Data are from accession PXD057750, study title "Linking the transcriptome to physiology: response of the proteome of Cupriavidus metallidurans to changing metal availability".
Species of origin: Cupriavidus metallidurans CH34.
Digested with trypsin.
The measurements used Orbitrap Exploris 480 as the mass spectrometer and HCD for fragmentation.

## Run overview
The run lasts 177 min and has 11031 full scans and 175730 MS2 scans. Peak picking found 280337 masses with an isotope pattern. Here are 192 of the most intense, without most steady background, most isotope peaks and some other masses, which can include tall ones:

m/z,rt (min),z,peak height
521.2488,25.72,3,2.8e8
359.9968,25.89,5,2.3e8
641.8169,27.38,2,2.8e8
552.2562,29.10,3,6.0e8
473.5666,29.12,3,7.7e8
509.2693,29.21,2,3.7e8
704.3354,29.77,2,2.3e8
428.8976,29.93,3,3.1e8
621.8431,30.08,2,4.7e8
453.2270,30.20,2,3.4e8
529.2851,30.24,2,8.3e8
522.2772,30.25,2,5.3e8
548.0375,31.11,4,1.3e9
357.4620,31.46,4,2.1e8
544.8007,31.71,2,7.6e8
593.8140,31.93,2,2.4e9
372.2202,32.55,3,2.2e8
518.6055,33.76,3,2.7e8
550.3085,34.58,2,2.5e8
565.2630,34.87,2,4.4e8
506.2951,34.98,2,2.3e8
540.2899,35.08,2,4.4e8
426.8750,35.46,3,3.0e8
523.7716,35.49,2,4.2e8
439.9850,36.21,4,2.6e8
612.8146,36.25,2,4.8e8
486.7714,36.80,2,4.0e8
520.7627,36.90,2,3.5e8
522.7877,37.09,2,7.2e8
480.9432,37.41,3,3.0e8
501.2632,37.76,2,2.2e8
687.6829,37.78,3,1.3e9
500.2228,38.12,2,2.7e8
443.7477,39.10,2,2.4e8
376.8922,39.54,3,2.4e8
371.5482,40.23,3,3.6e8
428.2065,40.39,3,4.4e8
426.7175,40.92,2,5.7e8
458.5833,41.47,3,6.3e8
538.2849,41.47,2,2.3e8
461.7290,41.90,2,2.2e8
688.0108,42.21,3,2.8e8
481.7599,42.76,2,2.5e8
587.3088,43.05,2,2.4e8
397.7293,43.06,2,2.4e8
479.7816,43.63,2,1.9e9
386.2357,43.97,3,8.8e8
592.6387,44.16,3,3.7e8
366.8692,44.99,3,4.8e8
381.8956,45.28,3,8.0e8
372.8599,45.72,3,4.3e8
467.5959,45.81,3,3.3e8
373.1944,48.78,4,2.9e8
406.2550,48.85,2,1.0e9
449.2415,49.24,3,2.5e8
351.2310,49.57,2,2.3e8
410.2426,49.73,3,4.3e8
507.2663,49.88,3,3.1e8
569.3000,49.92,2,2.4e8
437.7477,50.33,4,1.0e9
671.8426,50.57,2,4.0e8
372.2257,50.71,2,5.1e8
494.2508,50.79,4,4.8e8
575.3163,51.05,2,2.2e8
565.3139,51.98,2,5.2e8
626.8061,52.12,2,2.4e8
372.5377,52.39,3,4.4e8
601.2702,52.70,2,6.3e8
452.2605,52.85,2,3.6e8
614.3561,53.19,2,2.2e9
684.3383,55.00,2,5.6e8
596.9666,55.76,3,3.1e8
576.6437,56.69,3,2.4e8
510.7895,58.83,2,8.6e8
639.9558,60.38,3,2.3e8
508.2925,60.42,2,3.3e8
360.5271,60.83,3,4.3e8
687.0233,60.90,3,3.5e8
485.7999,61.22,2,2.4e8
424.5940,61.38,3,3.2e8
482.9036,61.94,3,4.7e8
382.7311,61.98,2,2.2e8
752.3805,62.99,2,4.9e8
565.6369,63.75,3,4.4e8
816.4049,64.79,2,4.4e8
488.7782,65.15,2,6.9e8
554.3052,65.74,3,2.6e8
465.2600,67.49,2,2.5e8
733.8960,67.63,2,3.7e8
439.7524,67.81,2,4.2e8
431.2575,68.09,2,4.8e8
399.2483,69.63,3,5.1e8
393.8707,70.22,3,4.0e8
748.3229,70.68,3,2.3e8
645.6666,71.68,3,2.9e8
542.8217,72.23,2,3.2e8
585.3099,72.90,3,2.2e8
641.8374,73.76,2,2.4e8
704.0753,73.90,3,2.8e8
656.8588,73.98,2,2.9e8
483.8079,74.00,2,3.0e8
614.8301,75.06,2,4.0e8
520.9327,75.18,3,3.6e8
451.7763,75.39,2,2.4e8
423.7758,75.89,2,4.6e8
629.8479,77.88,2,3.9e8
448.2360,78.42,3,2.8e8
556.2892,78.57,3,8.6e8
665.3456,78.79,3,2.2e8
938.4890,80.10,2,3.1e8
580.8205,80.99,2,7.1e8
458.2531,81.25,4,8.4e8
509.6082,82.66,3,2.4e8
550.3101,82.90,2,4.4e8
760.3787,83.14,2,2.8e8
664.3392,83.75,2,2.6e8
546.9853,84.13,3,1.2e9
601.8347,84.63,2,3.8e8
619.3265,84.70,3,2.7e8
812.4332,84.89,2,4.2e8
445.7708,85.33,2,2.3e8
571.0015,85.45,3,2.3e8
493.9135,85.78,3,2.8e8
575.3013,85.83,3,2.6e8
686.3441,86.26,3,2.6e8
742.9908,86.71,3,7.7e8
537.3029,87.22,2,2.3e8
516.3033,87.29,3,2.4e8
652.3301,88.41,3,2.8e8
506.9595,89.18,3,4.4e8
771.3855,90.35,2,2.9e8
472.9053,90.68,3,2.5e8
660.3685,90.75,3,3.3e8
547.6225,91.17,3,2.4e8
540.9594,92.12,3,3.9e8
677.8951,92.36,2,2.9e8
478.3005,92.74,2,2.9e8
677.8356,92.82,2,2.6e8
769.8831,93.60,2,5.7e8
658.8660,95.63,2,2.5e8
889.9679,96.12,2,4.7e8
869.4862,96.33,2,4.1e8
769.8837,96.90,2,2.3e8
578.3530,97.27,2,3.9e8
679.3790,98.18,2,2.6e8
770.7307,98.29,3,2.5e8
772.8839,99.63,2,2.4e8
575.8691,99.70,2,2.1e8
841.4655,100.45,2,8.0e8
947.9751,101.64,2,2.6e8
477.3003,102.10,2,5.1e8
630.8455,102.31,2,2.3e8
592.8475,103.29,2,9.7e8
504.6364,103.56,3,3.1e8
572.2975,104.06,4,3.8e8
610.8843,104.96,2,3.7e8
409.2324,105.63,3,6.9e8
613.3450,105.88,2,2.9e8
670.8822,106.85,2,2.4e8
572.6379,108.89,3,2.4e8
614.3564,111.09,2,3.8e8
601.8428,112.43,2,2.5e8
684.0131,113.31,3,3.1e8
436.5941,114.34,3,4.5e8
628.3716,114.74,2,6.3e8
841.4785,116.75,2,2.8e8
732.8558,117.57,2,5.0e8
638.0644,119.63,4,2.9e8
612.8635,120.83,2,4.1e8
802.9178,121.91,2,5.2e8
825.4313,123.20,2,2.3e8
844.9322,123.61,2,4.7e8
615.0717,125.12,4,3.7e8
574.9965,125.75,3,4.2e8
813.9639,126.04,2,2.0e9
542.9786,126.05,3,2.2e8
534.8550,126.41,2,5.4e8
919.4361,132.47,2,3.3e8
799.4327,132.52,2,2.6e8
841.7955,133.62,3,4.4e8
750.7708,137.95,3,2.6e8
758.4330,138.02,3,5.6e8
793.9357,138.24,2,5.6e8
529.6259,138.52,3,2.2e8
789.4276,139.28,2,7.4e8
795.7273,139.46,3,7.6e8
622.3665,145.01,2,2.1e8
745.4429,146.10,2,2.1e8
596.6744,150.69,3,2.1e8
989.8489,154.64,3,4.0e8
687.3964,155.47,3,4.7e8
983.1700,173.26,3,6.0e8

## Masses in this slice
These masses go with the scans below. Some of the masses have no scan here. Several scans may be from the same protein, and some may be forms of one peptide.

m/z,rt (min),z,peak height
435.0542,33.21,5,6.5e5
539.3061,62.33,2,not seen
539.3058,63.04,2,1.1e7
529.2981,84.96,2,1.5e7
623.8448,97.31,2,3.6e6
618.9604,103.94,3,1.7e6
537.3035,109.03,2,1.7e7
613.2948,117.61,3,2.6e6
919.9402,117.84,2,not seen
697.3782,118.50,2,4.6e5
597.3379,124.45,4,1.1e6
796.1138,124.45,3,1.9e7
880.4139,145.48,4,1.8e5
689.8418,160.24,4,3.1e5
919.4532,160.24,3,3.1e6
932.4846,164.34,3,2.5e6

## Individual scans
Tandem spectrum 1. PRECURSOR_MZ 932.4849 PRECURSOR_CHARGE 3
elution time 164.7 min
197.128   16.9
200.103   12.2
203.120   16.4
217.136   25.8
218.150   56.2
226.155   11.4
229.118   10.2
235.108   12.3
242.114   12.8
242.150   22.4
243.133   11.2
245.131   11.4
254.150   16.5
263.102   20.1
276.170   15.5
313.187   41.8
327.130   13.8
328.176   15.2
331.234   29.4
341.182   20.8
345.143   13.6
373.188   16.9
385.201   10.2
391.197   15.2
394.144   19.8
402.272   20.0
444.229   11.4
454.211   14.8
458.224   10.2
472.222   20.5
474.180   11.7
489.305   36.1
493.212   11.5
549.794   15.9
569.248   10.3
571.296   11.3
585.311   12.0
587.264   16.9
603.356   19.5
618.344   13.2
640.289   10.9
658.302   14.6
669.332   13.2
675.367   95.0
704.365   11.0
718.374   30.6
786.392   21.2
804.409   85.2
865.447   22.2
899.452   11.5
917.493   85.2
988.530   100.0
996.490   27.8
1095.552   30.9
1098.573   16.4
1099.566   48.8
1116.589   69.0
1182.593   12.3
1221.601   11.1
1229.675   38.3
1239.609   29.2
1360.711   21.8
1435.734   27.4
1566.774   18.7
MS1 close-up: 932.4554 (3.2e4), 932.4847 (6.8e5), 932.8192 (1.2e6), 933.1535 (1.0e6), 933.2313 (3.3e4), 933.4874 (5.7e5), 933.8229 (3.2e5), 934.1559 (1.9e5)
Proposed peptide: GLIC[Carbamidomethyl]LTLTAERC[Carbamidomethyl]RQLELYPM[Oxidation]VSR [uncertain, 50%]
From: 3,4-dihydroxy-2-butanone 4-phosphate synthase (ribBA, Q1LJW0), if the peptide is right
Peak identities: 444.229 [b4+] | 704.365 [y11++] | 1360.711 [y22-H2O++]

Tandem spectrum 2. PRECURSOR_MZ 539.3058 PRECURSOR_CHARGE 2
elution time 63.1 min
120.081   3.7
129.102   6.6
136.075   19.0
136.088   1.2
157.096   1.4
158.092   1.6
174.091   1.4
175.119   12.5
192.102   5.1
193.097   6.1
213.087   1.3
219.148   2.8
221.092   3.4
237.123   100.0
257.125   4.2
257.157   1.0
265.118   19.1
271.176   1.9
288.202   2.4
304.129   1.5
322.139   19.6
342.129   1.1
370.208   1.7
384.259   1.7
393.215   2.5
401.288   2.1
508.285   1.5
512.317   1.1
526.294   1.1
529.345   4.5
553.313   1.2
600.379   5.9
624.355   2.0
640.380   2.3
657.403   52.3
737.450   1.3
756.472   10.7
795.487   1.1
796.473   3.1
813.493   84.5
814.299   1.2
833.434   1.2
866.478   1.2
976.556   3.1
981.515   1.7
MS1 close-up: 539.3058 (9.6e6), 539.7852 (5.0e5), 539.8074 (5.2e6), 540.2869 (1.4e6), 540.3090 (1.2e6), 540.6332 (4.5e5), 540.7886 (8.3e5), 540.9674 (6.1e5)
Proposed peptide: TYGVGAQILR [secure, 99%]
From: 3,4-dihydroxy-2-butanone 4-phosphate synthase (ribBA, Q1LJW0)
Peak identities: 129.102 [internal GV-CO] | 136.075 [imm Y] | 157.096 [internal GV] | 158.092 [y1-NH3+] | 175.119 [y1+] | 193.097 [internal YG-CO] | 221.092 [internal YG] | 237.123 [a2+] | 257.125 [internal GAQ] | 265.118 [b2+] | 271.176 [y2-NH3+] | 288.202 [y2+] | 304.129 [b3-H2O+] | 322.139 [b3+] | 370.208 [internal GAQI] | 384.259 [y3-NH3+] | 401.288 [y3+] | 512.317 [y4-NH3+] | 529.345 [y4+] | 600.379 [y5+] | 640.380 [y6-NH3+] | 657.403 [y6+] | 756.472 [y7+] | 796.473 [y8-NH3+] | 813.493 [y8+] | 976.556 [y9+]

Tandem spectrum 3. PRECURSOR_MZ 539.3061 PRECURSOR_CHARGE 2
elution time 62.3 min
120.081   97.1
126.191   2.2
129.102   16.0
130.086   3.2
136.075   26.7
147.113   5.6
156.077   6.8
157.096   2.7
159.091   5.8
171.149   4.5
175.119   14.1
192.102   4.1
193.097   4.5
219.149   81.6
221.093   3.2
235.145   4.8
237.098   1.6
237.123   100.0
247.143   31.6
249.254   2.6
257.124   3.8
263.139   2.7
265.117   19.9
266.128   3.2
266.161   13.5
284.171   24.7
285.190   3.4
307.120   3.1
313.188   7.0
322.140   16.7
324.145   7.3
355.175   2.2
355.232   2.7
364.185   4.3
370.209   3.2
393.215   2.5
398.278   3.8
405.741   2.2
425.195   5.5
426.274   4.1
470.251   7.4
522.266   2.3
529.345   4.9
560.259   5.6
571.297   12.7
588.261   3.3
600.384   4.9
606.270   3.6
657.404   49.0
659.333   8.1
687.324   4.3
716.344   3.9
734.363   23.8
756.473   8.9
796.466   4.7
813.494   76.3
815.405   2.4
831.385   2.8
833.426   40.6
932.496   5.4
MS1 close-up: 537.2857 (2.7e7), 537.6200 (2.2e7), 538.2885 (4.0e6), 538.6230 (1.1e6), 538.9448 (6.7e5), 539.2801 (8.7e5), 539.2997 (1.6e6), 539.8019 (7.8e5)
Same precursor as scan 2. The peaks in common include scan 2's b2+, b3+, y1+, y4+, y5+, y6+, y7+ and y8+.
Proposed peptide: TYGVGAQILR [secure, 99%]
From: 3,4-dihydroxy-2-butanone 4-phosphate synthase (ribBA, Q1LJW0)
Peak identities: 136.075 [imm Y] | 175.119 [y1+] | 237.123 [a2+] | 257.124 [internal GAQ] | 265.117 [b2+] | 313.188 [internal AQI] | 322.140 [b3+] | 355.232 [internal QIL] | 370.209 [internal GAQI] | 426.274 [internal AQIL] | 529.345 [y4+] | 600.384 [y5+] | 657.404 [y6+] | 756.473 [y7+] | 796.466 [y8-NH3+] | 813.494 [y8+]

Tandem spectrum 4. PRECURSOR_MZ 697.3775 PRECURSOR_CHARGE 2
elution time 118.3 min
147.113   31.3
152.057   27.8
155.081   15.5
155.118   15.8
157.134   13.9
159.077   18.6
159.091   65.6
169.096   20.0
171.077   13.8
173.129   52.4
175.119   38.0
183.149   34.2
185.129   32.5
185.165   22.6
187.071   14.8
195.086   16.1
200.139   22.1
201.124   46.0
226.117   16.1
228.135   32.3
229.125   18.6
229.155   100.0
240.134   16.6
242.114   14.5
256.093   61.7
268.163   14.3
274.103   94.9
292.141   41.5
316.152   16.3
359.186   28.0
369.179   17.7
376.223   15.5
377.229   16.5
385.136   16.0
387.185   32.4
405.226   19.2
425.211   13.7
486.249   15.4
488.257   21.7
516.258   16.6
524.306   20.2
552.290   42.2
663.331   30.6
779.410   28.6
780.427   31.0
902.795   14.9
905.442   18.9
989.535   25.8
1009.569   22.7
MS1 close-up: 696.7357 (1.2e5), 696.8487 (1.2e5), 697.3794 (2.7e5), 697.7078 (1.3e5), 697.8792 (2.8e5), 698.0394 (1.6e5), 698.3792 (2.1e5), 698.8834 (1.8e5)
Proposed peptide: ASDLVQPGHIFPL [secure, 99%]
From: 3,4-dihydroxy-2-butanone 4-phosphate synthase (ribBA, Q1LJW0)
Peak identities: 159.077 [b2+] | 229.155 [y2+] | 256.093 [b3-H2O+] | 274.103 [b3+] | 292.141 [internal PGH] | 316.152 [internal SDL] | 369.179 [b4-H2O+] | 376.223 [y3+] | 387.185 [b4+] | 405.226 [internal PGHI] | 486.249 [b5+] | 552.290 [internal PGHIF] | 780.427 [y7+] | 905.442 [b9+]

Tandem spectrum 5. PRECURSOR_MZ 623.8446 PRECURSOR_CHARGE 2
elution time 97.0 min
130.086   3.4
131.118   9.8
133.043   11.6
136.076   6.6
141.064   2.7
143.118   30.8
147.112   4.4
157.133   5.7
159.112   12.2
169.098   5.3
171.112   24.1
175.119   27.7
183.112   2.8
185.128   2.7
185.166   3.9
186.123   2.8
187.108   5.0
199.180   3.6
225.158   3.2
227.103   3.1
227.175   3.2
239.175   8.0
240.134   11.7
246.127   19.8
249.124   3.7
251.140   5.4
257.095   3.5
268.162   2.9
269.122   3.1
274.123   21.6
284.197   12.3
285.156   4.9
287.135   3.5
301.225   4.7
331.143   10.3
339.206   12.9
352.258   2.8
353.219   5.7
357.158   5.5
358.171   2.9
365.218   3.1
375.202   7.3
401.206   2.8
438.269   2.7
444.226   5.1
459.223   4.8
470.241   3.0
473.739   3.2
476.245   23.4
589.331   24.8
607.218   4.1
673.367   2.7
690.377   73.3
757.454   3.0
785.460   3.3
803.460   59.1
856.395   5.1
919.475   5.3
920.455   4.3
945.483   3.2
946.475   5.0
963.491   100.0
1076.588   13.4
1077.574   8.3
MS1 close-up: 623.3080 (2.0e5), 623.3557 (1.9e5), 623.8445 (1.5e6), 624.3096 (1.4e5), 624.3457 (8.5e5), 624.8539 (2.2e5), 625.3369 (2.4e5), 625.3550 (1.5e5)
Proposed peptide: GLIC[Carbamidomethyl]LTLTAER [secure, 99%]
From: 3,4-dihydroxy-2-butanone 4-phosphate synthase (ribBA, Q1LJW0)
Peak identities: 133.043 [imm C(cam)] | 143.118 [a2+] | 171.112 [b2+] | 175.119 [y1+] | 199.180 [internal LI-CO] | 227.175 [internal LI] | 246.127 [internal IC[Carbamidomethyl]-CO] | 274.123 [internal IC[Carbamidomethyl]] | 284.197 [b3+] | 287.135 [y2-NH3+] | 358.171 [y3-NH3+] | 375.202 [y3+] | 444.226 [b4+] | 459.223 [y4-NH3+] | 473.739 [y8-NH3++] | 476.245 [y4+] | 589.331 [y5+] | 690.377 [y6+] | 803.460 [y7+] | 945.483 [y8-H2O+] | 963.491 [y8+]

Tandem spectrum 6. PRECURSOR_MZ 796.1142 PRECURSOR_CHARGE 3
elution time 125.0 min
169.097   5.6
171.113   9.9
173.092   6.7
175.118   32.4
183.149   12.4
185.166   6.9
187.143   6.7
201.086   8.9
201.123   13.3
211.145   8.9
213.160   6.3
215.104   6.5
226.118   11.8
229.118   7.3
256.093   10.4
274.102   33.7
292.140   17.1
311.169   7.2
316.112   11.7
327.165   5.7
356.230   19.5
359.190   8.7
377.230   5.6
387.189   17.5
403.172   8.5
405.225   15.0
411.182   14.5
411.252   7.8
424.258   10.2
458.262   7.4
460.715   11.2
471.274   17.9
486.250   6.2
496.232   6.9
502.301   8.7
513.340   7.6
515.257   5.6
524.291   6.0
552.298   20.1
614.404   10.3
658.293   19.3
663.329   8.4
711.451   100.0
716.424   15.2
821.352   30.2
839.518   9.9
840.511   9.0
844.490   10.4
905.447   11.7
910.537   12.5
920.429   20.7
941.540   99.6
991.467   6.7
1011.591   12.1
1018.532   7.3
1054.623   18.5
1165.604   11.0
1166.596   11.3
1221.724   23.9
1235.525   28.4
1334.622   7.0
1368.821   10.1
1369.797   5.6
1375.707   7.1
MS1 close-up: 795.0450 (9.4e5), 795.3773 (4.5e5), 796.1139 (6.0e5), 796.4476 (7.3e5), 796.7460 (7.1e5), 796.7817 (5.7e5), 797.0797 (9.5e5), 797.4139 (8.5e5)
Compared with scan 4, the neutral mass is about 992.58 Da heavier. Recurring here: scan 4's b3+, b4+, b5+ and b9+. Shifted by that mass: scan 4's y2+ to 1221.724 (y12+ here), y3+ to 1368.821 (y13+ here).
Proposed peptide: ASDLVQPGHIFPLTAQPGGVLIR [secure, 99%]
From: 3,4-dihydroxy-2-butanone 4-phosphate synthase (ribBA, Q1LJW0)
Peak identities: 175.118 [y1+] | 256.093 [b3-H2O+] | 274.102 [b3+] | 292.140 [internal PGH] | 311.169 [internal PGGV] | 356.230 [y7++] | 359.190 [a4+] | 387.189 [b4+] | 405.225 [internal PGHI] | 424.258 [internal PGGVL] | 458.262 [a5+] | 486.250 [b5+] | 614.404 [y6+] | 711.451 [y7+] | 839.518 [y8+] | 905.447 [b9+] | 910.537 [y9+] | 1011.591 [y10+] | 1018.532 [b10+] | 1165.604 [b11+] | 1221.724 [y12+] | 1368.821 [y13+]
Apparently also in the isolation window: HASNTFYVAEDVLPQTLEVVR [z=3] - 502.301 [y4+] | 658.293 [b6+] | 821.352 [b7+] | 844.490 [y7+] | 920.429 [b8+] | 941.540 [y8+] | 991.467 [b9+] | 1054.623 [y9+] | 1235.525 [b11+]

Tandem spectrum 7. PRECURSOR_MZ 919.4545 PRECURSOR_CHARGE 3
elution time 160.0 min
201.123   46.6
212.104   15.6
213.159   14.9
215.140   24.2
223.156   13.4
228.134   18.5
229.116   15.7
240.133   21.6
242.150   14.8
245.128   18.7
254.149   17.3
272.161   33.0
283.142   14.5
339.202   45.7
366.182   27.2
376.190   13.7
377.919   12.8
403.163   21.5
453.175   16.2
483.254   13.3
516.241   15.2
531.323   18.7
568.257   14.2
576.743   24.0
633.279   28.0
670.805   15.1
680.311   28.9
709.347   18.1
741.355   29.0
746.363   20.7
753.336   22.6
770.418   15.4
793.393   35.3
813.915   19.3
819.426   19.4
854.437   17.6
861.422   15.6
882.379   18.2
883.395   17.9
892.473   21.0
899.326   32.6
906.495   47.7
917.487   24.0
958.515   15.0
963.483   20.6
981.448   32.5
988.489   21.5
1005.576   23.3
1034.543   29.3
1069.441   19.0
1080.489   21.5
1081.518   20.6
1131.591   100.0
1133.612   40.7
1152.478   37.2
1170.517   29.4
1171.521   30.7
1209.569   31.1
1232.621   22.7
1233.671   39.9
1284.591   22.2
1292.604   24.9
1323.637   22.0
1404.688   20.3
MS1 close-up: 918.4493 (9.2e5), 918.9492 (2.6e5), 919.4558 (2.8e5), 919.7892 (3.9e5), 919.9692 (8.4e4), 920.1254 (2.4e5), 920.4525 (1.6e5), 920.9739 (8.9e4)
Proposed peptide: AGHTEAGC[Carbamidomethyl]DLGTLAGLTPAAVIC[Carbamidomethyl]EIMK [probable, 90%]
From: 3,4-dihydroxy-2-butanone 4-phosphate synthase (ribBA, Q1LJW0)
Peak identities: 240.133 [internal PAA] | 242.150 [internal LAG] | 254.149 [internal LGT-H2O] | 272.161 [internal LGT] | 339.202 [internal PAAV] | 403.163 [internal IC[Carbamidomethyl]E] | 576.743 [b12-H2O++] | 633.279 [b13-H2O++] | 680.311 [y5+] | 793.393 [y6+] | 892.473 [y7+] | 899.326 [b9+] | 963.483 [y8+] | 1034.543 [y9+] | 1069.441 [b11+] | 1131.591 [y10+] | 1152.478 [b12-H2O+] | 1232.621 [y11+]

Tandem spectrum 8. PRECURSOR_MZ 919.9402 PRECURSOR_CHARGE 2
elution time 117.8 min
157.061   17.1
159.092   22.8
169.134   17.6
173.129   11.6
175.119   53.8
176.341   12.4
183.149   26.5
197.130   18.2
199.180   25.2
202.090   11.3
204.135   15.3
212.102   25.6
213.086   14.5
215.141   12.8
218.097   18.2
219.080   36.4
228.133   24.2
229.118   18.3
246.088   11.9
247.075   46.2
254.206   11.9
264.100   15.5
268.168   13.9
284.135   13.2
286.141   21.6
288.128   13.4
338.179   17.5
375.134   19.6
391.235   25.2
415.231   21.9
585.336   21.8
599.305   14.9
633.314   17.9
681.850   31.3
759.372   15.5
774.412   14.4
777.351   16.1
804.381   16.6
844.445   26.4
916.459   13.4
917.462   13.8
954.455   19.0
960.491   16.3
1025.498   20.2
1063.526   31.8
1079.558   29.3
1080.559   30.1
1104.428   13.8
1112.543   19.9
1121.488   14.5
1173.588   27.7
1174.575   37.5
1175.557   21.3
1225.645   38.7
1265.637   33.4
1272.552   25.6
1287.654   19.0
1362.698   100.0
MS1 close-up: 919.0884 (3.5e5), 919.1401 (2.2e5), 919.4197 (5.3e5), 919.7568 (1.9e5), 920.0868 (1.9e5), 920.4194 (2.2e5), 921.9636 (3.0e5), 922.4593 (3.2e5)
Proposed peptide: DMQTPWGTFHSVLYR with an M+1 precursor [secure, 99%]
From: 3,4-dihydroxy-2-butanone 4-phosphate synthase (ribBA, Q1LJW0)
Peak identities: 159.092 [imm W] | 175.119 [y1+] | 219.080 [a2+] | 247.075 [b2+] | 338.179 [y2+] | 375.134 [b3+] | 633.314 [y10++] | 681.850 [y11++] | 774.412 [y6+] | 1079.558 [y9+] | 1080.559 [y9+ isotope] | 1265.637 [y10+] | 1362.698 [y11+]

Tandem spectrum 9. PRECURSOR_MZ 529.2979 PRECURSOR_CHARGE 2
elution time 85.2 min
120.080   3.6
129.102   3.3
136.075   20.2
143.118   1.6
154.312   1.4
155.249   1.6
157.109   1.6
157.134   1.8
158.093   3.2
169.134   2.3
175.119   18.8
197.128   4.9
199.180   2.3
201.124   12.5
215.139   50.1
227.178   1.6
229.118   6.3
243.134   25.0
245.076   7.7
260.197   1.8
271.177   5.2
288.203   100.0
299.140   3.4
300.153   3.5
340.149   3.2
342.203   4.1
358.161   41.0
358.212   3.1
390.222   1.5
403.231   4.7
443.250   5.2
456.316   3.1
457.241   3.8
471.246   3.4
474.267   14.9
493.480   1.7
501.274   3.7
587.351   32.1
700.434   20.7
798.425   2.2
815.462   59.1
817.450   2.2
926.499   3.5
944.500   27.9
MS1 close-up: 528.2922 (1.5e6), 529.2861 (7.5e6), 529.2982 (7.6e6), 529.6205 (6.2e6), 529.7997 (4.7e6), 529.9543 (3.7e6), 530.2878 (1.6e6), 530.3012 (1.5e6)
Proposed peptide: IEDIIADIR [secure, 99%]
From: 3,4-dihydroxy-2-butanone 4-phosphate synthase (ribBA, Q1LJW0)
Peak identities: 157.109 [y1-H2O+] | 158.093 [y1-NH3+] | 175.119 [y1+] | 201.124 [internal DI-CO] | 215.139 [a2+] | 229.118 [internal DI] | 243.134 [b2+] | 245.076 [internal ED] | 271.177 [y2-NH3+] | 288.203 [y2+] | 300.153 [internal IAD] | 340.149 [b3-H2O+] | 342.203 [internal DII] | 358.161 [b3+] | 403.231 [y3+] | 443.250 [a4+] | 457.241 [y4-NH3+] | 471.246 [b4+] | 474.267 [y4+] | 587.351 [y5+] | 700.434 [y6+] | 815.462 [y7+] | 926.499 [y8-H2O+] | 944.500 [y8+]

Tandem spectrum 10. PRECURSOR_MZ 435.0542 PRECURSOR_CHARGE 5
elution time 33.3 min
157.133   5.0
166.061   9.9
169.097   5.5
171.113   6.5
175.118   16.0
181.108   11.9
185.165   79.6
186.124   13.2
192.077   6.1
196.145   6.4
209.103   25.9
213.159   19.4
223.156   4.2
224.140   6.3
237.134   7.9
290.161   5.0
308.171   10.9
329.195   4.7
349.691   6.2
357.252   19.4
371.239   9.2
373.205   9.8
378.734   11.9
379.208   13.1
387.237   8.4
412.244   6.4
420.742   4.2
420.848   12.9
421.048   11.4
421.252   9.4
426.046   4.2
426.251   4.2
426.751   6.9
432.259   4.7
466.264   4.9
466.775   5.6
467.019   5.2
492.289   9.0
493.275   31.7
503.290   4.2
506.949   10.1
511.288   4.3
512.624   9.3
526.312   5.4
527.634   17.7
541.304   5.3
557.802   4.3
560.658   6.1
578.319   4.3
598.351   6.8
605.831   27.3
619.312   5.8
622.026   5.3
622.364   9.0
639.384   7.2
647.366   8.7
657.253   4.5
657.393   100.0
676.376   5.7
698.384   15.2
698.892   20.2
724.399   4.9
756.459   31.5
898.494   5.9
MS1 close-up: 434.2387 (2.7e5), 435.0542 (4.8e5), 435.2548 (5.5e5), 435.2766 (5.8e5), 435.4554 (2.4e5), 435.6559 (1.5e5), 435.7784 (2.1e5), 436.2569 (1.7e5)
Proposed peptide: AHVALVK[Carbamidomethyl]GKPQPDRETLVR [uncertain, 55%]; or AHVALVKGK[Carbamidomethyl]PQPDRETLVR [outside chance, 15%]
Same sequence; the site is what is uncertain.
From: 3,4-dihydroxy-2-butanone 4-phosphate synthase (ribBA, Q1LJW0), if the peptide is right
Peak identities for the first candidate: 175.118 [y1+] | 181.108 [a2+] | 209.103 [b2+] | 290.161 [b3-H2O+] | 308.171 [b3+] | 371.239 [internal K[Carbamidomethyl]GK] | 379.208 [b4+] | 387.237 [y6++] | 420.848 [y18^5] | 421.048 [y18^5 isotope] | 421.252 [internal HVAL] | 492.289 [b5+] | 493.275 [y8++] | 527.634 [y13+++] | 560.658 [y14+++] | 598.351 [y15+++] | 605.831 [y10++] | 622.026 [y16+++] | 622.364 [y16+++ isotope] | 698.384 [y12++] | 698.892 [y12++ isotope]

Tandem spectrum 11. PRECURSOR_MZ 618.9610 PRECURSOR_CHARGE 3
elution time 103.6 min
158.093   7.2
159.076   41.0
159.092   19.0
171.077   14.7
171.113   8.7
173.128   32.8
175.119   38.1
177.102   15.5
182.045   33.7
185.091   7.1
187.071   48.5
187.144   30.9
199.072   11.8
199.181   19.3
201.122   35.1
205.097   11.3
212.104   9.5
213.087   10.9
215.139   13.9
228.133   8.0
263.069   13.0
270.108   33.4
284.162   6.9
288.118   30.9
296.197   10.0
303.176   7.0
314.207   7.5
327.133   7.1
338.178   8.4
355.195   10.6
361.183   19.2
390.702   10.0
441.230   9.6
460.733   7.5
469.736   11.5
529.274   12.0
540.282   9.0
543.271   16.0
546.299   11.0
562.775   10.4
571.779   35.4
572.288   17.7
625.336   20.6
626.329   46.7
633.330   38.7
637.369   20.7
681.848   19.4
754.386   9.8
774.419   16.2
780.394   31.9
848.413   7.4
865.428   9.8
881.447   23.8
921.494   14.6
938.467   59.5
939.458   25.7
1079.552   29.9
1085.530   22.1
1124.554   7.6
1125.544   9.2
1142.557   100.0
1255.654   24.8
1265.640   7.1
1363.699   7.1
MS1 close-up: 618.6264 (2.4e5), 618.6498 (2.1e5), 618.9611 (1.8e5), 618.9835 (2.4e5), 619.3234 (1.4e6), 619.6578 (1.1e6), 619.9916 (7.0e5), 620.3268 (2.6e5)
Proposed peptide: DM[Oxidation]QTPWGTFHSVLYR with an M+1 precursor [secure, 99%]
From: 3,4-dihydroxy-2-butanone 4-phosphate synthase (ribBA, Q1LJW0)
Peak identities: 158.093 [y1-NH3+] | 159.092 [imm W] | 175.119 [y1+] | 199.072 [b2-CH4SO+] | 263.069 [b2+] | 338.178 [y2+] | 540.282 [y9++] | 633.330 [y10++] | 637.369 [y5+] | 681.848 [y11++] | 774.419 [y6+] | 921.494 [y7+] | 1079.552 [y9+] | 1265.640 [y10+]

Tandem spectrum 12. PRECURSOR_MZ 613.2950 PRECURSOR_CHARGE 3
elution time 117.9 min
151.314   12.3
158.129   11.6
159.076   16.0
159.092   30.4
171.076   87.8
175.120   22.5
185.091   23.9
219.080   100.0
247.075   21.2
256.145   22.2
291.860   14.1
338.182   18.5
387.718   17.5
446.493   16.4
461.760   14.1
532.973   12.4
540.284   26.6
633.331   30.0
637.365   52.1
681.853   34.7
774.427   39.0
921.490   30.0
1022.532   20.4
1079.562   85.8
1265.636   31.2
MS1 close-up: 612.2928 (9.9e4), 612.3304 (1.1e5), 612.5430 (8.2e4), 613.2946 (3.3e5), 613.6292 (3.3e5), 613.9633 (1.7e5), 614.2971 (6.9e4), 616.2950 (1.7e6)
Proposed peptide: DMQTPWGTFHSVLYR [secure, 99%]
From: 3,4-dihydroxy-2-butanone 4-phosphate synthase (ribBA, Q1LJW0)
Peak identities: 159.076 [internal GT] | 159.092 [imm W] | 175.120 [y1+] | 219.080 [a2+] | 247.075 [b2+] | 338.182 [y2+] | 387.718 [y6++] | 540.284 [y9++] | 633.331 [y10++] | 637.365 [y5+] | 681.853 [y11++] | 774.427 [y6+] | 921.490 [y7+] | 1022.532 [y8+] | 1079.562 [y9+] | 1265.636 [y10+]

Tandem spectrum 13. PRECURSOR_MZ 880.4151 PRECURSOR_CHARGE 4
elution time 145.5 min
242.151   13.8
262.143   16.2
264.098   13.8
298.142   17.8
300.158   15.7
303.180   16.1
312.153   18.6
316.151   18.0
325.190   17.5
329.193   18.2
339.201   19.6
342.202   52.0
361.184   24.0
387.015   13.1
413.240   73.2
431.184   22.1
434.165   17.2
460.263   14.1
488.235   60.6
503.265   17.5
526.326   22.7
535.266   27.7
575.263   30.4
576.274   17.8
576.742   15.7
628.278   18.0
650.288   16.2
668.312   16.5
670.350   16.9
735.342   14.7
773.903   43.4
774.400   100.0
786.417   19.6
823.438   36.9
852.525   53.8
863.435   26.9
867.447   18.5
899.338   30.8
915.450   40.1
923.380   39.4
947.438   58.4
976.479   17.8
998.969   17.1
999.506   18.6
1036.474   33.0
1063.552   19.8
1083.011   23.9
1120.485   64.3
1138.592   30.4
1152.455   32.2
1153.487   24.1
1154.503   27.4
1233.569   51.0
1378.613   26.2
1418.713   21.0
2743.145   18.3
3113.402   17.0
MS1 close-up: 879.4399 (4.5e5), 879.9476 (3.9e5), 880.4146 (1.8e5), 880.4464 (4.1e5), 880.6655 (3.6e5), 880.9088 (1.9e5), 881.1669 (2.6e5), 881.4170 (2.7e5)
Proposed peptide: AGHTEAGC[Carbamidomethyl]DLGTLAGLTPAAVIC[Carbamidomethyl]EIM[Oxidation]KDDGTMAR [uncertain, 60%]
From: 3,4-dihydroxy-2-butanone 4-phosphate synthase (ribBA, Q1LJW0), if the peptide is right
Peak identities: 535.266 [y5+] | 576.742 [b12-H2O++] | 650.288 [y6+] | 899.338 [b9+] | 947.438 [y17++] | 1083.011 [y20++] | 1152.455 [b12-H2O+]

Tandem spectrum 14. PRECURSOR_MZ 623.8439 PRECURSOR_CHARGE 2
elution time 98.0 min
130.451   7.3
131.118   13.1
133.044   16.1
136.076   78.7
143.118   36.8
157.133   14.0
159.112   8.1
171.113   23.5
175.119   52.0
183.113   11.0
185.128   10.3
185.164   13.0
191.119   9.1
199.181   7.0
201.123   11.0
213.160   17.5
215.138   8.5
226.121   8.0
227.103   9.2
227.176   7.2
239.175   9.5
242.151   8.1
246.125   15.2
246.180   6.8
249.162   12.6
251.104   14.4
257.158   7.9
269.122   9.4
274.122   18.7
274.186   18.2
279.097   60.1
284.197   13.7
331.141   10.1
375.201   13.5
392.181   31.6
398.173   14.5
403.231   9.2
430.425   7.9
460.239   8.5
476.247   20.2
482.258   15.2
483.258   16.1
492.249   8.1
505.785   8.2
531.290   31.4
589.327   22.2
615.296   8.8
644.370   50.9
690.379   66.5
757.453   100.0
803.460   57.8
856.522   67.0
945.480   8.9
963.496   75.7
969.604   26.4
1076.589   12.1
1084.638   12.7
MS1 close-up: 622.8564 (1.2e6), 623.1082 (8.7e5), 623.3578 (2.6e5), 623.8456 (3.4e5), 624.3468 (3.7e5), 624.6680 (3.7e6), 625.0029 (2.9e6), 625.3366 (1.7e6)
Same precursor as scan 5. The peaks in common include scan 5's b3+, y1+, y3+, y4+, y5+, y6+, y7+ and y8+.
Proposed peptide: GLIC[Carbamidomethyl]LTLTAER [secure, 99%]
From: 3,4-dihydroxy-2-butanone 4-phosphate synthase (ribBA, Q1LJW0)
Peak identities: 133.044 [imm C(cam)] | 143.118 [a2+] | 171.113 [b2+] | 175.119 [y1+] | 284.197 [b3+] | 375.201 [y3+] | 476.247 [y4+] | 482.258 [y8++] | 589.327 [y5+] | 690.379 [y6+] | 803.460 [y7+] | 945.480 [y8-H2O+] | 963.496 [y8+] | 1076.589 [y9+]

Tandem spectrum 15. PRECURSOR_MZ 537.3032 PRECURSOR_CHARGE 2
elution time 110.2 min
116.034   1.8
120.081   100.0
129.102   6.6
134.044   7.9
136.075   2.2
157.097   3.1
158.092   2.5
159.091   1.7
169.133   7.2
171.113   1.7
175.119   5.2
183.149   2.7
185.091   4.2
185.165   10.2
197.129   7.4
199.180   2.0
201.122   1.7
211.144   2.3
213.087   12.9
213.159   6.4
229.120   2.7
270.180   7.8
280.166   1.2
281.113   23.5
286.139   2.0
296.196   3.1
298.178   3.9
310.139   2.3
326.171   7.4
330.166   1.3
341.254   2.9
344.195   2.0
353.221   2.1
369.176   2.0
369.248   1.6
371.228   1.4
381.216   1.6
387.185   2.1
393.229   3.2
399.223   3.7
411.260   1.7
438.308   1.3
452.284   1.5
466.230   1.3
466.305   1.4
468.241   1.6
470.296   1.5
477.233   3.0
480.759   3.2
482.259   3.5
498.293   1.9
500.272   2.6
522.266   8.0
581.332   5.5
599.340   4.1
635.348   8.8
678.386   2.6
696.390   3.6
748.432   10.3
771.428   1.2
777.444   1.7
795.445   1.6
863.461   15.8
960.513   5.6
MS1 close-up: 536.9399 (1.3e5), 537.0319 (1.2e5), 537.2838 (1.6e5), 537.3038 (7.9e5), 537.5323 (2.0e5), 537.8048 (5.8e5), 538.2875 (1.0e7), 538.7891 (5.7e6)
Proposed peptide: LPDLIEFAR [secure, 99%]
From: 3,4-dihydroxy-2-butanone 4-phosphate synthase (ribBA, Q1LJW0)
Peak identities: 120.081 [imm F] | 158.092 [y1-NH3+] | 175.119 [y1+] | 183.149 [a2+] | 185.091 [internal PD-CO] | 201.122 [internal DL-CO] | 211.144 [b2+] | 213.087 [internal PD] | 229.120 [internal DL] | 298.178 [a3+] | 326.171 [b3+] | 393.229 [y3+] | 480.759 [y8++] | 522.266 [y4+] | 635.348 [y5+] | 748.432 [y6+] | 863.461 [y7+] | 960.513 [y8+]
Apparently also in the isolation window: VLGVETPVFD [z=2] - 134.044 [y1+] | 213.159 [b2+] | 270.180 [b3+] | 281.113 [y2+] | 369.248 [b4+] | 477.233 [y4+] | 498.293 [b5+] | 599.340 [b6+] | 696.390 [b7+]

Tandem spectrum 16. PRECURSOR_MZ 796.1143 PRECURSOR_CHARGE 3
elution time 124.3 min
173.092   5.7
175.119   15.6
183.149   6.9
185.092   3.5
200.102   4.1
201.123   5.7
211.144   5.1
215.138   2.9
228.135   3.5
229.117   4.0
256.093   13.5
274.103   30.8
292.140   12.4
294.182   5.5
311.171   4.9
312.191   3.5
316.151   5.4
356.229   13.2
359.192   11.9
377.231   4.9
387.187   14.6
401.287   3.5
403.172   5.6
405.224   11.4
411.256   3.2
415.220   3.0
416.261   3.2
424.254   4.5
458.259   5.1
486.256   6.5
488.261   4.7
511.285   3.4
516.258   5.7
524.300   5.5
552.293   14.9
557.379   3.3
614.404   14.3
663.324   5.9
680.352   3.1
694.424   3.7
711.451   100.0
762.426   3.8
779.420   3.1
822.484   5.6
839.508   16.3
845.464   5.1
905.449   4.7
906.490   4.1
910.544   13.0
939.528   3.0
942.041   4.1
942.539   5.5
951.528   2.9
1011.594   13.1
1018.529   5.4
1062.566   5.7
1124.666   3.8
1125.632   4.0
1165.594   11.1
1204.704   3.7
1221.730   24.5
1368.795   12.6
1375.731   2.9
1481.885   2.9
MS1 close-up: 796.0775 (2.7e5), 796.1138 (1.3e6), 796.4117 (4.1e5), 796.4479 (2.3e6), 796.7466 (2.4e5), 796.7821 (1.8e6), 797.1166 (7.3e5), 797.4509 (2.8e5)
The same precursor as scan 6. Recurring here: that scan's y6+, y7+, y7++, y8+, y9+, y10+, y12+ and y13+.
Proposed peptide: ASDLVQPGHIFPLTAQPGGVLIR [secure, 99%]
From: 3,4-dihydroxy-2-butanone 4-phosphate synthase (ribBA, Q1LJW0)
Peak identities: 173.092 [internal TA] | 175.119 [y1+] | 183.149 [internal PL-CO] | 200.102 [internal AQ] | 201.123 [internal DL-CO] | 211.144 [internal PL] | 215.138 [internal LT] | 228.135 [internal VQ] | 229.117 [internal DL] | 256.093 [b3-H2O+] | 274.103 [b3+] | 292.140 [internal PGH] | 294.182 [internal PLT-H2O] | 311.171 [internal PGGV] | 312.191 [internal PLT] | 316.151 [internal SDL] | 356.229 [y7++] | 359.192 [a4+] | 387.187 [b4+] | 401.287 [y3+] | 405.224 [internal PGHI] | 415.220 [internal SDLV] | 424.254 [internal PGGVL] | 458.259 [a5+] | 486.256 [b5+] | 511.285 [internal PLTAQ] | 552.293 [internal PGHIF] | 557.379 [y5+] | 614.404 [y6+] | 694.424 [y7-NH3+] | 711.451 [y7+] | 822.484 [y8-NH3+] | 839.508 [y8+] | 905.449 [b9+] | 910.544 [y9+] | 942.041 [y18-H2O++] | 942.539 [y18-H2O++ isotope] | 1011.594 [y10+] | 1018.529 [b10+] | 1124.666 [y11+] | 1165.594 [b11+] | 1204.704 [y12-NH3+] | 1221.730 [y12+] | 1368.795 [y13+] | 1375.731 [b13+] | 1481.885 [y14+]

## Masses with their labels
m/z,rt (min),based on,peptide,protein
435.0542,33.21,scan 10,AHVALVK[Carbamidomethyl]GKPQPDRETLVR (uncertain),"ribBA, if the peptide is right"
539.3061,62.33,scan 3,TYGVGAQILR,ribBA
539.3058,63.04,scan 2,TYGVGAQILR,ribBA
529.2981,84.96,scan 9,IEDIIADIR,ribBA
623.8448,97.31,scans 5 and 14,GLIC[Carbamidomethyl]LTLTAER,ribBA
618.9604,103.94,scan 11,DM[Oxidation]QTPWGTFHSVLYR with an M+1 precursor,ribBA
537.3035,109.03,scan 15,LPDLIEFAR,ribBA
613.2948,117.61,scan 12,DMQTPWGTFHSVLYR,ribBA
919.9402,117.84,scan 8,DMQTPWGTFHSVLYR with an M+1 precursor,ribBA
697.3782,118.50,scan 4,ASDLVQPGHIFPL,ribBA
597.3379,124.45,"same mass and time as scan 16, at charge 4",ASDLVQPGHIFPLTAQPGGVLIR,ribBA
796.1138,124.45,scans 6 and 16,ASDLVQPGHIFPLTAQPGGVLIR,ribBA
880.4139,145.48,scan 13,AGHTEAGC[Carbamidomethyl]DLGTLAGLTPAAVIC[Carbamidomethyl]EIM[Oxidation]KDDGTMAR (uncertain),"ribBA, if the peptide is right"
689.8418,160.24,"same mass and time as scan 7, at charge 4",AGHTEAGC[Carbamidomethyl]DLGTLAGLTPAAVIC[Carbamidomethyl]EIMK,ribBA
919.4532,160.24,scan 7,AGHTEAGC[Carbamidomethyl]DLGTLAGLTPAAVIC[Carbamidomethyl]EIMK,ribBA
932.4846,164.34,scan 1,GLIC[Carbamidomethyl]LTLTAERC[Carbamidomethyl]RQLELYPM[Oxidation]VSR (uncertain),"ribBA, if the peptide is right"

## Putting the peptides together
- Scans 2, 3, 4, 5, 6, 7, 8, 9, 11, 12, 14, 15 and 16: 8 peptides of 3,4-dihydroxy-2-butanone 4-phosphate synthase (ribBA, Q1LJW0). These scans cover residues 6-14, 54-64, 118-167, 175-183, 213-227 and 323-332 of its 371 residues. Scans 1, 10 and 13 may belong here too.